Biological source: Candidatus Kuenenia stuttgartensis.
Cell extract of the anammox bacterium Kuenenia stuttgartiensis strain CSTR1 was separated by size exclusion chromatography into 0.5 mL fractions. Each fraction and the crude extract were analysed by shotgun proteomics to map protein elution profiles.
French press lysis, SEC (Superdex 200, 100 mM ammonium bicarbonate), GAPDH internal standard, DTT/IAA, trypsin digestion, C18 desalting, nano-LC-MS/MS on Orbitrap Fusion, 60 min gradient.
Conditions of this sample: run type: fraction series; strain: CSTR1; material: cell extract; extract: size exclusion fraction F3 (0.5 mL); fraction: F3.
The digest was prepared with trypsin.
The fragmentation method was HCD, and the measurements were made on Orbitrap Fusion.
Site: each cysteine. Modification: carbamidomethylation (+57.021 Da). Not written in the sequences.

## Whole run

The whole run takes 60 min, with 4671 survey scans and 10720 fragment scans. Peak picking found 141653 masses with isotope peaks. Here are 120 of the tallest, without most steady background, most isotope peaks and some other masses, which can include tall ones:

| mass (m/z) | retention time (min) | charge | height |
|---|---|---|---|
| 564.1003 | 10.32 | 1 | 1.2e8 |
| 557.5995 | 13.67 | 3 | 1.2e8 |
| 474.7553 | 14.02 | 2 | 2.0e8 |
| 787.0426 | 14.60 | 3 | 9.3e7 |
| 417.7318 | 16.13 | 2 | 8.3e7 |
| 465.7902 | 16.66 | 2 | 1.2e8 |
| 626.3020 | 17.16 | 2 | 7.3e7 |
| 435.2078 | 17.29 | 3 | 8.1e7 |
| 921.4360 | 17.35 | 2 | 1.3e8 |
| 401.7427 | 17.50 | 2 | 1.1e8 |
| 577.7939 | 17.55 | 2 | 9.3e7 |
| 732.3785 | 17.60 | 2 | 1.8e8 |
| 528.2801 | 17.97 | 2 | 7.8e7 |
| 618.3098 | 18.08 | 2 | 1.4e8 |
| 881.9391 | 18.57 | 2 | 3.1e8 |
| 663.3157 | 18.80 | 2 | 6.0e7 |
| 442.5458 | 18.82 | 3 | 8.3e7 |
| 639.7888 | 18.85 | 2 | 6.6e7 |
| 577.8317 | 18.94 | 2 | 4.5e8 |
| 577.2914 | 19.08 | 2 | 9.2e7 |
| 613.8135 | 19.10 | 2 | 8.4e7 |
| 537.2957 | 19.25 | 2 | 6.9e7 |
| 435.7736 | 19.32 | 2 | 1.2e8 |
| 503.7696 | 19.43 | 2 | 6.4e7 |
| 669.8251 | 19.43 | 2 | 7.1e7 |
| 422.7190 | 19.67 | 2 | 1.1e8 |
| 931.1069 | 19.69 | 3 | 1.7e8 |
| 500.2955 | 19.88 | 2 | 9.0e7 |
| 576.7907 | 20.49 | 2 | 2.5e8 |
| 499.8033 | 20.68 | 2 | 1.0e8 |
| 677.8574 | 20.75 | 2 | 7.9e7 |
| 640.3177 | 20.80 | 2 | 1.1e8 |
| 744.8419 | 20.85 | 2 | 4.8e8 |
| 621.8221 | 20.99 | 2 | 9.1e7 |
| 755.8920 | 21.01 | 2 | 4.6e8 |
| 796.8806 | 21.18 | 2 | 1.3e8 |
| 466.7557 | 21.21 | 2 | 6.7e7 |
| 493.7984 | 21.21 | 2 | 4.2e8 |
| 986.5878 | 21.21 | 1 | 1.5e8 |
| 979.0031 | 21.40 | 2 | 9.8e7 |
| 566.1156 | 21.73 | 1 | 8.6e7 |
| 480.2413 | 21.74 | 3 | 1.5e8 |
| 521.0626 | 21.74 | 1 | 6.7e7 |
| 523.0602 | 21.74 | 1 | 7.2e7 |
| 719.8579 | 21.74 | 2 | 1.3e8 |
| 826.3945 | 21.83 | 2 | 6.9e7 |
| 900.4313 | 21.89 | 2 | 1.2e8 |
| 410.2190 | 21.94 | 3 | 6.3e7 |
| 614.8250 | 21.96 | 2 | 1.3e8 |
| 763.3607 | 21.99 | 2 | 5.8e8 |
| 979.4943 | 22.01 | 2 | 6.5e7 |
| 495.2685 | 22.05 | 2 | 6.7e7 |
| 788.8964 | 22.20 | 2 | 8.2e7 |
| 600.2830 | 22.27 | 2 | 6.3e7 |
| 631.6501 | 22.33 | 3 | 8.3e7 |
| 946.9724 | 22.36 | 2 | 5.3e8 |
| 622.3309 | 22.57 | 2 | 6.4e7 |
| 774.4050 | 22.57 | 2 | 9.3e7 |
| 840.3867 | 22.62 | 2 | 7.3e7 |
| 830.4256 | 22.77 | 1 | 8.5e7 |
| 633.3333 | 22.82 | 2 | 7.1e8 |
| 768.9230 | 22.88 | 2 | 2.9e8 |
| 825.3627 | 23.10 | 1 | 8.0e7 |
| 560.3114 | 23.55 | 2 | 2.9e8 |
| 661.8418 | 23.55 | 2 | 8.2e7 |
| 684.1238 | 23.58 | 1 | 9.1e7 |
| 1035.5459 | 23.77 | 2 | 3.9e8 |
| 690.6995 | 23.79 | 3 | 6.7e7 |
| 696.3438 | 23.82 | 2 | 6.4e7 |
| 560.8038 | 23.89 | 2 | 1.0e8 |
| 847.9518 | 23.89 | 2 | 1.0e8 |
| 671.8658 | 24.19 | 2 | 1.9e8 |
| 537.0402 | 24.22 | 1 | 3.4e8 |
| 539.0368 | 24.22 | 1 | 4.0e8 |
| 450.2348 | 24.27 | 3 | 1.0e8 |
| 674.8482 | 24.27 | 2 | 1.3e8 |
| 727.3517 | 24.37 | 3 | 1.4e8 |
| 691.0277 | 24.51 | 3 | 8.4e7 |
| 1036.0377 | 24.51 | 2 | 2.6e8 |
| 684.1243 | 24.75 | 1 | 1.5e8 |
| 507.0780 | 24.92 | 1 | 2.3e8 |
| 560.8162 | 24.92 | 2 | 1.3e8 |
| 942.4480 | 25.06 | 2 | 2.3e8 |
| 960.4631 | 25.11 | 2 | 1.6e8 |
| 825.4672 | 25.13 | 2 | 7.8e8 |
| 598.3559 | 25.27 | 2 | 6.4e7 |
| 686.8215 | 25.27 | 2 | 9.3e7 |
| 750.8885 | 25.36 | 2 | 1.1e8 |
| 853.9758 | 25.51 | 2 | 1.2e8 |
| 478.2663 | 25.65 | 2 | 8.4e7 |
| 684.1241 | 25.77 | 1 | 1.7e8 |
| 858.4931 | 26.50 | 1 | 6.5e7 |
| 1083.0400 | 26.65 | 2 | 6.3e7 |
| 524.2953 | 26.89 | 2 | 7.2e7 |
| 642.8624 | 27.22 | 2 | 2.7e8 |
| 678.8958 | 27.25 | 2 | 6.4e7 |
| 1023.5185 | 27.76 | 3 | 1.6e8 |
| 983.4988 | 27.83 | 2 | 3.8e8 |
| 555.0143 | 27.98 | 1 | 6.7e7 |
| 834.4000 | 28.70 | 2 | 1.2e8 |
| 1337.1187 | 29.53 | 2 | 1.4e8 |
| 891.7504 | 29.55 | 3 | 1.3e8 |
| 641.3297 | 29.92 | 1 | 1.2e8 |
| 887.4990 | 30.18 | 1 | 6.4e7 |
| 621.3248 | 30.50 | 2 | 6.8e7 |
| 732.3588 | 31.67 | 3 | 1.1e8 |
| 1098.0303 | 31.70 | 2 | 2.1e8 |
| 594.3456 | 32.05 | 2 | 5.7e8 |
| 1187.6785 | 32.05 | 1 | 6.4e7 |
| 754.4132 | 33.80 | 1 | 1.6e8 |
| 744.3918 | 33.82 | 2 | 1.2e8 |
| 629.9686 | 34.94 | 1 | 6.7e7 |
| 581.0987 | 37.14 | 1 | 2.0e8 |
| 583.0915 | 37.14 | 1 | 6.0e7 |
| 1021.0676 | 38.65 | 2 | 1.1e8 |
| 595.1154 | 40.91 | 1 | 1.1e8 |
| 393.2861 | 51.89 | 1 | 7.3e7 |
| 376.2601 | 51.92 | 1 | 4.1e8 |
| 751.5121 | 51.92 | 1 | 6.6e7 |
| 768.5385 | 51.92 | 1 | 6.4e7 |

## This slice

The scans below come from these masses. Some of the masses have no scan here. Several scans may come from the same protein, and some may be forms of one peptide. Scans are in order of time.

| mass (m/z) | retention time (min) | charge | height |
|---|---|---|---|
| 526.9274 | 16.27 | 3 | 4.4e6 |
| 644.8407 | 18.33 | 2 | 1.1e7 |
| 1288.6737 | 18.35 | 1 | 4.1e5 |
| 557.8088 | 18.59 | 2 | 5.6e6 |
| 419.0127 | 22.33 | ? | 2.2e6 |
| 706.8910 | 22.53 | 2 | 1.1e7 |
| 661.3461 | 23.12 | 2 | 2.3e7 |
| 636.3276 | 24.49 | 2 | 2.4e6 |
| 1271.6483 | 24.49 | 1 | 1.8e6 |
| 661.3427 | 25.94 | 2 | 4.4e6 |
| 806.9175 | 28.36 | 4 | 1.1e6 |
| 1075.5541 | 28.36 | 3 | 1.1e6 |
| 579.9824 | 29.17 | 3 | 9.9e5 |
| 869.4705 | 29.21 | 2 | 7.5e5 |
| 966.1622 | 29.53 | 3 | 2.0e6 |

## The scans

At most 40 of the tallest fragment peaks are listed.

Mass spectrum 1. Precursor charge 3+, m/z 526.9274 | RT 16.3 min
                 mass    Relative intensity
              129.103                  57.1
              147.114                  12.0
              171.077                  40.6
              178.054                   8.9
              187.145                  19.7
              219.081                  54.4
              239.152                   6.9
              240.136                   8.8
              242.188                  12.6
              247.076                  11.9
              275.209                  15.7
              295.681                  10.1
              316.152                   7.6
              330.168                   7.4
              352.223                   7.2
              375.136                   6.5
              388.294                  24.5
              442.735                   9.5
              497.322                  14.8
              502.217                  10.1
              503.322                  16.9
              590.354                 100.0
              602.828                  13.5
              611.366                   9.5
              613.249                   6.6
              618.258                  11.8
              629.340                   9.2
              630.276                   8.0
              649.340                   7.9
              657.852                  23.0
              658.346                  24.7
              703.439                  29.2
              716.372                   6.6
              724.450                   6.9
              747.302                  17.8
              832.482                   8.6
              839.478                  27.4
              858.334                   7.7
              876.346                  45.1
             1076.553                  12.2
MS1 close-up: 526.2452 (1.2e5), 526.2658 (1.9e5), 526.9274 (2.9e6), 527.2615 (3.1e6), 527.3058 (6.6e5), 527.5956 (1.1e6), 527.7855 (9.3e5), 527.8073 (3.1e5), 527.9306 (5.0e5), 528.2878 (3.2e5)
Matched peaks: 147.114 [y1], 275.209 [y2], 388.294 [y3], 503.322 [y4], 590.354 [y5], 295.681 [y5^2], 703.439 [y6], 352.223 [y6^2], 832.482 [y7], 1076.553 [y9], 602.828 [y10^2], 247.076 [b2], 375.136 [b3], 618.258 [b5], 747.302 [b6], 876.346 [b7], 129.103 [y1-H2O], 657.852 [y11-H2O^2], 658.346 [y11-NH3^2], 858.334 [b7-H2O], 219.081 [a2], 242.188 [int(LK)], 316.152 [int(ISD)], 330.168 [int(EIS)], 502.217 [int(KDEE)]
Candidates, best first:
- DMQKDEEISDLKK: firm
Source protein: Exported protein (KsCSTR_36010, A0A6G7GTP1, Kuenenia stuttgartiensis)

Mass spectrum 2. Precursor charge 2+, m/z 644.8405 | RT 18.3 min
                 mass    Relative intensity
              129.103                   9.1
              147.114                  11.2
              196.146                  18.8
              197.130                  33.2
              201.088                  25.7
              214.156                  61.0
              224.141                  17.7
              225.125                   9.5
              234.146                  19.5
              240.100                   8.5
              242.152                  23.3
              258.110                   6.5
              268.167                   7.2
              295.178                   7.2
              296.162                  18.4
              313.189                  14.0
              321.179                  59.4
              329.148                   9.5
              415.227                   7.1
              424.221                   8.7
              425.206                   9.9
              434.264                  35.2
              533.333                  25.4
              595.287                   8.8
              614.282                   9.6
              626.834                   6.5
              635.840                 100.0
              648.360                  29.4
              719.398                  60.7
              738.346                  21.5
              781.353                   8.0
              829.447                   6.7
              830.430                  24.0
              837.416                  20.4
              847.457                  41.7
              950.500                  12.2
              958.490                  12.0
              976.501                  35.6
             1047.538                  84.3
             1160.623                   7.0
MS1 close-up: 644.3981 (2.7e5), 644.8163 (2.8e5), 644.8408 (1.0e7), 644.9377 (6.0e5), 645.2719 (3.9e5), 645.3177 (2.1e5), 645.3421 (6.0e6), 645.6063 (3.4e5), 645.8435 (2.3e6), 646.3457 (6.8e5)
Matched peaks: 147.114 [y1], 234.146 [y2], 321.179 [y3], 434.264 [y4], 533.333 [y5], 648.360 [y6], 719.398 [y7], 847.457 [y8], 976.501 [y9], 1047.538 [y10], 1160.623 [y11], 242.152 [b2], 313.189 [b3], 129.103 [y1-H2O], 829.447 [y8-H2O], 830.430 [y8-NH3], 415.227 [y8-H2O^2], 958.490 [y9-H2O], 224.141 [b2-H2O], 225.125 [b2-NH3], 295.178 [b3-H2O], 296.162 [b3-NH3], 424.221 [b4-H2O], 425.206 [b4-NH3], 738.346 [b7-H2O], 837.416 [b8-H2O], 950.500 [b9-H2O], 214.156 [a2], 635.840 [precursor-H2O^2], 201.088 [int(AE)], 240.100 [int(EQ-H2O)], 258.110 [int(EQ)], 329.148 [int(AEQ)]
Candidates, best first:
- QLAEQADVISSK: firm
Source protein: Exported protein (KsCSTR_36010, A0A6G7GTP1, Kuenenia stuttgartiensis)

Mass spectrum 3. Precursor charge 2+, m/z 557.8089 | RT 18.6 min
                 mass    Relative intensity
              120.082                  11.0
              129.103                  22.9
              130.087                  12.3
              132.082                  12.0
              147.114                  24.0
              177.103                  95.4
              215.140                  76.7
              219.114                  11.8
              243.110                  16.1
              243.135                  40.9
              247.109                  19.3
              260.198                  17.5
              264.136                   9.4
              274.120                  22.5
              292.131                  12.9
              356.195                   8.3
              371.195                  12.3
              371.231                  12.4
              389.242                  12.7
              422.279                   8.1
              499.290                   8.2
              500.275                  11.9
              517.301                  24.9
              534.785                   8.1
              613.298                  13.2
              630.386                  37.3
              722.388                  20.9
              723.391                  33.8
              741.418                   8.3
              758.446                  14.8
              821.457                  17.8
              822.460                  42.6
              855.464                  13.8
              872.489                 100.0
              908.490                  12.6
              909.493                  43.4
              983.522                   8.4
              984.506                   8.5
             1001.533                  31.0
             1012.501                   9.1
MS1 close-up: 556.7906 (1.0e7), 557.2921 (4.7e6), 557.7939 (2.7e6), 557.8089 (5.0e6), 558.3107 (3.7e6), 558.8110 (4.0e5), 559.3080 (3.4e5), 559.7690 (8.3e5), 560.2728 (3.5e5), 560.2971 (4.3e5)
Matched peaks: 147.114 [y1], 260.198 [y2], 389.242 [y3], 517.301 [y4], 630.386 [y5], 758.446 [y6], 872.489 [y7], 1001.533 [y8], 243.135 [b2], 129.103 [y1-H2O], 130.087 [y1-NH3], 371.231 [y3-H2O], 499.290 [y4-H2O], 500.275 [y4-NH3], 741.418 [y6-NH3], 855.464 [y7-NH3], 983.522 [y8-H2O], 984.506 [y8-NH3], 215.140 [a2], 243.110 [int(NQ)], 356.195 [int(NQL)], 371.195 [int(LQE)]
Candidates, best first:
- LENQLQEIK: firm
Source protein: Exported protein (KsCSTR_36010, A0A6G7GTP1, Kuenenia stuttgartiensis)

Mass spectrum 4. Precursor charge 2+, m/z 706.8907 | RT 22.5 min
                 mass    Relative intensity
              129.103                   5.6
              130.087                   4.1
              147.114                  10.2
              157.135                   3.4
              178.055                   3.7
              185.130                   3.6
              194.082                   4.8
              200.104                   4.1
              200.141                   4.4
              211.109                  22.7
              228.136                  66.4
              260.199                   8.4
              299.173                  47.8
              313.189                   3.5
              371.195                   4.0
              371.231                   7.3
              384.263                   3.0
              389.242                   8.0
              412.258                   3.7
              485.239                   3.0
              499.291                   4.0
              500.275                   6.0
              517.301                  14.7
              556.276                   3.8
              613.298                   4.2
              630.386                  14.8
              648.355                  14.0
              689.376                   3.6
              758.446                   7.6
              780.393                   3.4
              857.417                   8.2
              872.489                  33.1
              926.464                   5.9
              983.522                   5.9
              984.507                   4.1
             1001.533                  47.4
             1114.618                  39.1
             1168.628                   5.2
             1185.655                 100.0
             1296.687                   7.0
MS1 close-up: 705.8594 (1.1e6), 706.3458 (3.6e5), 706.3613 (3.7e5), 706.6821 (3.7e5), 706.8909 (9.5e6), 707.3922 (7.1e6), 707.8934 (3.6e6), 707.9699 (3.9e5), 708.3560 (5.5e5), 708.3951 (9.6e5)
Against scan 3, the neutral mass is about 298.16 Da heavier. Shared peaks include that scan's y1, y2, y3, y4, y5, y6, y7 and y8.
Matched peaks: 147.114 [y1], 260.199 [y2], 389.242 [y3], 517.301 [y4], 630.386 [y5], 758.446 [y6], 872.489 [y7], 1001.533 [y8], 1114.618 [y9], 1185.655 [y10], 228.136 [b2], 299.173 [b3], 412.258 [b4], 129.103 [y1-H2O], 130.087 [y1-NH3], 371.231 [y3-H2O], 499.291 [y4-H2O], 500.275 [y4-NH3], 983.522 [y8-H2O], 984.507 [y8-NH3], 1168.628 [y10-NH3], 1296.687 [y11-NH3], 648.355 [y11-H2O^2], 211.109 [b2-NH3], 200.141 [a2], 384.263 [a4], 157.135 [int(AL-CO)], 185.130 [int(AL)], 200.104 [int(QA)], 313.189 [int(QAL)], 371.195 [int(LQE)], 485.239 [int(LENQ)]
Candidates, best first:
- VQALENQLQEIK: firm
Source protein: Exported protein (KsCSTR_36010, A0A6G7GTP1, Kuenenia stuttgartiensis)

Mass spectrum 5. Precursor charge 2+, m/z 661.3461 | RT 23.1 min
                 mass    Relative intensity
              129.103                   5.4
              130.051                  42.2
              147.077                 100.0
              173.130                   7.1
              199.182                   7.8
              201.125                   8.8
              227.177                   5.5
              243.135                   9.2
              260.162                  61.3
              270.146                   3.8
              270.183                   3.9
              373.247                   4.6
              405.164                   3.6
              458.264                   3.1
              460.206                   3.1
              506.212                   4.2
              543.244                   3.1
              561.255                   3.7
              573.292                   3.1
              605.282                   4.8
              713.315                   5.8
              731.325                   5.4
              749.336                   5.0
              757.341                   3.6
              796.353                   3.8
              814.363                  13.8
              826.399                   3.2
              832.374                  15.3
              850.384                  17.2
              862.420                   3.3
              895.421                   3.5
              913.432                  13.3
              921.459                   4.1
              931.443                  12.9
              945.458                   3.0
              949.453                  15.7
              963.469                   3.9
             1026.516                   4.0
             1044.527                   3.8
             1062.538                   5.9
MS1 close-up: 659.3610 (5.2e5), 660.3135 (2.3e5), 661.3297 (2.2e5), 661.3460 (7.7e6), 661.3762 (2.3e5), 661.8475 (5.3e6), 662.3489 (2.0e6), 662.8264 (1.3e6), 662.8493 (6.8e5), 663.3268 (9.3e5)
Matched peaks: no assignments
Candidates, best first: none found

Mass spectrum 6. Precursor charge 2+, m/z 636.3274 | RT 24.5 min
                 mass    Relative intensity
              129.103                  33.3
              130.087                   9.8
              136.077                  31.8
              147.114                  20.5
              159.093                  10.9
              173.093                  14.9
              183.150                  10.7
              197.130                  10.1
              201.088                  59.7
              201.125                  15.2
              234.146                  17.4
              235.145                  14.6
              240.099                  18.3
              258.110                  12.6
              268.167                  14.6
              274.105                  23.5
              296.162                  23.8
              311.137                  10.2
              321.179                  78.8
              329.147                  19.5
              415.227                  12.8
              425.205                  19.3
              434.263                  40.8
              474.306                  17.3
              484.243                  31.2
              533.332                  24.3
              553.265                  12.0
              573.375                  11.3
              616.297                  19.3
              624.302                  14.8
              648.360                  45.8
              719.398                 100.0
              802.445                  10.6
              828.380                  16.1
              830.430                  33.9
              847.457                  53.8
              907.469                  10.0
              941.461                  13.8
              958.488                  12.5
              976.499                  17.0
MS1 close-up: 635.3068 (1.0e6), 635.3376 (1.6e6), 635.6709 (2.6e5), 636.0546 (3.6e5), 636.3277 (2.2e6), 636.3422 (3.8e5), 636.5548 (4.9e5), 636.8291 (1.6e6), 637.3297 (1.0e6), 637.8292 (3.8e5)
Compared with scan 2, the neutral mass is about 17.03 Da lighter. Recurring here: scan 2's y2, y3, y4, y5, y6, y7, y8 and y9. Shifted by that mass: scan 2's b3 to 296.162.
Matched peaks: 147.114 [y1], 234.146 [y2], 321.179 [y3], 434.263 [y4], 533.332 [y5], 648.360 [y6], 719.398 [y7], 847.457 [y8], 976.499 [y9], 296.162 [b3], 425.205 [b4], 553.265 [b5], 624.302 [b6], 129.103 [y1-H2O], 130.087 [y1-NH3], 830.430 [y8-NH3], 415.227 [y8-H2O^2], 958.488 [y9-H2O], 197.130 [a2], 268.167 [a3], 173.093 [int(AE-CO)], 201.088 [int(AE)], 201.125 [int(IS)], 240.099 [int(EQ-H2O)], 258.110 [int(EQ)], 311.137 [int(AEQ-H2O)], 329.147 [int(AEQ)]
Candidates, best first:
- [Gln->pyro-Glu]-QLAEQADVISSK: firm
Source protein: Exported protein (KsCSTR_36010, A0A6G7GTP1, Kuenenia stuttgartiensis)

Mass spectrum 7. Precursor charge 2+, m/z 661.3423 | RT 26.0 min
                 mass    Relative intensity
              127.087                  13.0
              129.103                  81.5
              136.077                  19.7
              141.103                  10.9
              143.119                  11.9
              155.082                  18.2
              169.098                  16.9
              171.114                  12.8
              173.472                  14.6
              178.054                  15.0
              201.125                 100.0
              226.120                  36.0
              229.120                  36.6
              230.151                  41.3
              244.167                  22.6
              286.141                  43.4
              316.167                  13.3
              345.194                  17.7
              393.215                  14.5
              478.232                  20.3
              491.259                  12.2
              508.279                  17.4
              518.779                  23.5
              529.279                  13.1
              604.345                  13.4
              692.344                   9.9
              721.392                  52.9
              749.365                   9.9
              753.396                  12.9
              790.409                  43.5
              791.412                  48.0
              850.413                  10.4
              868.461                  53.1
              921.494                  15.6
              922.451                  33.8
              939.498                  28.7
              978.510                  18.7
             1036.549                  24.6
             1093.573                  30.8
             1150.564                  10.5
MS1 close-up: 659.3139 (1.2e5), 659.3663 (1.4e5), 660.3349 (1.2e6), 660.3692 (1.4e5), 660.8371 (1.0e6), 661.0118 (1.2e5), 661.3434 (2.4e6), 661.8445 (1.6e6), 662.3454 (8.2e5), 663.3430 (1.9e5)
Matched peaks: 244.167 [y2], 508.279 [y4], 721.392 [y7], 868.461 [y8], 939.498 [y9], 1036.549 [y10], 518.779 [y10^2], 1093.573 [y11], 229.120 [b2], 286.141 [b3], 921.494 [y9-H2O], 201.125 [a2], 127.087 [int(GP-CO)], 141.103 [int(PA-CO)], 143.119 [int(LG-CO)], 155.082 [int(GP)], 169.098 [int(PA)], 171.114 [int(LG)], 226.120 [int(GPA)], 230.151 [int(TK)], 316.167 [int(PAF)], 393.215 [int(YTK)], 529.279 [int(PAFGGV)], 136.077 [Y immonium]
Candidates, best first:
- DLGPAFGGVYTKP: firm
Source protein: Exported protein (KsCSTR_36010, A0A6G7GTP1, Kuenenia stuttgartiensis)

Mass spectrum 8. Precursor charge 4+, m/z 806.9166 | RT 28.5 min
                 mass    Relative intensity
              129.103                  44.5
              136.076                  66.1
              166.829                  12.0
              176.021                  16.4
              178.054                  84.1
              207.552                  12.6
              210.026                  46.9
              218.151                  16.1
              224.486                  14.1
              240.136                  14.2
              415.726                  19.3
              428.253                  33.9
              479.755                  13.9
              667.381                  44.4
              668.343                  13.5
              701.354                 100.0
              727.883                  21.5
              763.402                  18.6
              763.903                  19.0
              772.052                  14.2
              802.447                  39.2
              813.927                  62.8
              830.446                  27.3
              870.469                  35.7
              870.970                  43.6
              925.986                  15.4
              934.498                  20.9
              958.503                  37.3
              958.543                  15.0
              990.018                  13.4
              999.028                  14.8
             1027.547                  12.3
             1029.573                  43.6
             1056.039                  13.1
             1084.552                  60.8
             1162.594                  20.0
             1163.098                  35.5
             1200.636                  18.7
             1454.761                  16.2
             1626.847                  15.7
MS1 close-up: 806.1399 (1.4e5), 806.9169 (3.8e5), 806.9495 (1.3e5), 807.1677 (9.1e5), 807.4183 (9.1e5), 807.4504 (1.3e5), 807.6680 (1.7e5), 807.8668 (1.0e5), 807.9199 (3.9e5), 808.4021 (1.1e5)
Matched peaks: 218.151 [y2], 1027.547 [y8], 1454.761 [y12], 727.883 [y12^2], 763.402 [y13^2], 1626.847 [y14], 813.927 [y14^2], 870.469 [y15^2], 934.498 [y16^2], 1056.039 [y18^2], 1084.552 [y19^2], 1162.594 [y21^2], 428.253 [b4], 667.381 [b7], 830.446 [b8], 415.726 [b8^2], 958.503 [b10], 479.755 [b10^2], 129.103 [y1-H2O], 925.986 [y16-NH3^2], 990.018 [y17-NH3^2], 802.447 [a8], 240.136 [int(PAA)], 136.076 [Y immonium], 763.903 [y13^2 M+1], 870.970 [y15^2 M+1], 1163.098 [y21^2 M+1]
Candidates, best first:
- AEKVPAAYAGVGDQQITAGQEIEKEFYLAK: good
Source protein: Exported protein (KsCSTR_36010, A0A6G7GTP1, Kuenenia stuttgartiensis)

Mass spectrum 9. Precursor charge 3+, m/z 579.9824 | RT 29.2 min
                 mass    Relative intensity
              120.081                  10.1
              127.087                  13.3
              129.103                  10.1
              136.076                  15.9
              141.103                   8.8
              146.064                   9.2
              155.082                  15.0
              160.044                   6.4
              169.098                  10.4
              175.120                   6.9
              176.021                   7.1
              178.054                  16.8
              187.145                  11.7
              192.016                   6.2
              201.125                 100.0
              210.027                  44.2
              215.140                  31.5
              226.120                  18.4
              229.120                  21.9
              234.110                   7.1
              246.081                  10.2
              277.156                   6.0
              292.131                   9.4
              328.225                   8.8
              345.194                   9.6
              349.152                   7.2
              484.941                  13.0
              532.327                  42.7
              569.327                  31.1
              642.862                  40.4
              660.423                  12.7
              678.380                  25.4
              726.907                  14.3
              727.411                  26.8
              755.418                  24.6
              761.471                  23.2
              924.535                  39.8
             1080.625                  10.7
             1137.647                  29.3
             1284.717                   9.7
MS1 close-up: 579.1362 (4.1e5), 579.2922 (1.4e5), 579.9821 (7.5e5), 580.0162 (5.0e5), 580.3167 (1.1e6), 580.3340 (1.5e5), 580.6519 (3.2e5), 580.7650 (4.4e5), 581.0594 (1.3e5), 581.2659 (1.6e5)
Compared with scan 7, this peptide measures about 416.26 Da heavier. Shared peaks include scan 7's b2. Moved by the same mass, divided by the ion's charge: scan 7's y2 to 660.423 (y5 here), y4 to 924.535 (y7 here), y7 to 1137.647 (y10 here), y8 to 1284.717 (y11 here), y10^2 to 726.907 (y13^2 here).
Matched peaks: 175.120 [y1], 532.327 [y4], 660.423 [y5], 761.471 [y6], 924.535 [y7], 1080.625 [y9], 1137.647 [y10], 569.327 [y10^2], 1284.717 [y11], 642.862 [y11^2], 678.380 [y12^2], 726.907 [y13^2], 484.941 [y13^3], 755.418 [y14^2], 229.120 [b2], 201.125 [a2], 127.087 [int(GP-CO)], 141.103 [int(PA-CO)], 155.082 [int(GP)], 169.098 [int(PA)], 226.120 [int(GPA)], 120.081 [F immonium], 136.076 [Y immonium]
Candidates, best first:
- DLGPAFGGVYTKPFLR: firm
Source protein: Exported protein (KsCSTR_36010, A0A6G7GTP1, Kuenenia stuttgartiensis)

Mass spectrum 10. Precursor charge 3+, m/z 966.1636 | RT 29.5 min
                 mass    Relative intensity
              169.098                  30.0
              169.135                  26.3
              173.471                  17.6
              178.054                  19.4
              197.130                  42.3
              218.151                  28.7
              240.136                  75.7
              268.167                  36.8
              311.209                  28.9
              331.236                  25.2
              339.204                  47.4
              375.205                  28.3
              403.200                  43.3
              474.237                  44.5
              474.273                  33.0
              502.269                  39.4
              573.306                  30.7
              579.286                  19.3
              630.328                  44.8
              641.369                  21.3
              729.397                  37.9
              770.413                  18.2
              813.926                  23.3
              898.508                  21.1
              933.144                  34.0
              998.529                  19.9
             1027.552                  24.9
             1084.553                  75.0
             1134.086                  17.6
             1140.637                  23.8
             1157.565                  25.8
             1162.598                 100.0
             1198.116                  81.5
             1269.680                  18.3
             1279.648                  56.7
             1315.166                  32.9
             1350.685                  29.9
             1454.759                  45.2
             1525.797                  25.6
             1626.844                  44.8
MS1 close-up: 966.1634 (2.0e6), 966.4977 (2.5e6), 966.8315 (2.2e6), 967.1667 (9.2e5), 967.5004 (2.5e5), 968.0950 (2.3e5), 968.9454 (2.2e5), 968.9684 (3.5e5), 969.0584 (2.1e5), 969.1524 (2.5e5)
Compared with scan 8, the neutral mass is about 328.17 Da lighter. Shared peaks include that scan's y2, y8, y12, y14, y14^2, y19^2 and y21^2. Shifted by that mass: that scan's b7 to 339.204 (b4 here), b8 to 502.269 (b5 here), b10 to 630.328 (b7 here).
Matched peaks: 218.151 [y2], 331.236 [y3], 641.369 [y5], 770.413 [y6], 898.508 [y7], 1027.552 [y8], 1140.637 [y9], 1269.680 [y10], 1454.759 [y12], 1525.797 [y13], 1626.844 [y14], 813.926 [y14^2], 998.529 [y17^2], 1084.553 [y19^2], 1134.086 [y20^2], 1162.598 [y21^2], 1198.116 [y22^2], 1279.648 [y23^2], 1315.166 [y24^2], 1350.685 [y25^2], 933.144 [y26^3], 197.130 [b2], 268.167 [b3], 339.204 [b4], 502.269 [b5], 573.306 [b6], 630.328 [b7], 729.397 [b8], 1157.565 [b12], 169.135 [a2], 311.209 [a4], 474.273 [a5], 169.098 [int(PA)], 240.136 [int(PAA)], 403.200 [int(PAAY)], 474.237 [int(PAAYA)]
Candidates, best first:
- VPAAYAGVGDQQITAGQEIEKEFYLAK: good
Source protein: Exported protein (KsCSTR_36010, A0A6G7GTP1, Kuenenia stuttgartiensis)

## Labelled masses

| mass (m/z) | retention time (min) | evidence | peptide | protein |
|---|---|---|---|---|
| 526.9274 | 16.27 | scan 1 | DMQKDEEISDLKK | Exported protein (A0A6G7GTP1) |
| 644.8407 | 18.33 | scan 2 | QLAEQADVISSK | Exported protein (A0A6G7GTP1) |
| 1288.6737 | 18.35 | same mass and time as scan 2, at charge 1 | QLAEQADVISSK | Exported protein (A0A6G7GTP1) |
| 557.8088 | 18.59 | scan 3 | LENQLQEIK | Exported protein (A0A6G7GTP1) |
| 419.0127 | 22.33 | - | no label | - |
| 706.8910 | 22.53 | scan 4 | VQALENQLQEIK | Exported protein (A0A6G7GTP1) |
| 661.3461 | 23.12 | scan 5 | no label | - |
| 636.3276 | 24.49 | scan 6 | [Gln->pyro-Glu]-QLAEQADVISSK | Exported protein (A0A6G7GTP1) |
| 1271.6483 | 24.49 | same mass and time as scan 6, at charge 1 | [Gln->pyro-Glu]-QLAEQADVISSK | Exported protein (A0A6G7GTP1) |
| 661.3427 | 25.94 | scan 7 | DLGPAFGGVYTKP | Exported protein (A0A6G7GTP1) |
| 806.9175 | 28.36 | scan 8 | AEKVPAAYAGVGDQQITAGQEIEKEFYLAK | Exported protein (A0A6G7GTP1) |
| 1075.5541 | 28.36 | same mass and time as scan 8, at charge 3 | AEKVPAAYAGVGDQQITAGQEIEKEFYLAK | Exported protein (A0A6G7GTP1) |
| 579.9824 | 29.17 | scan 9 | DLGPAFGGVYTKPFLR | Exported protein (A0A6G7GTP1) |
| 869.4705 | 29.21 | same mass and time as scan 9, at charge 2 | DLGPAFGGVYTKPFLR | Exported protein (A0A6G7GTP1) |
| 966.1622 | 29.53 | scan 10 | VPAAYAGVGDQQITAGQEIEKEFYLAK | Exported protein (A0A6G7GTP1) |

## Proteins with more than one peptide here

- Scans 1, 2, 3, 4, 6, 7, 8, 9 and 10: 8 peptides of Exported protein (KsCSTR_36010, A0A6G7GTP1, Kuenenia stuttgartiensis). These scans cover residues 34-45, 55-109 and 118-133 of its 491 residues.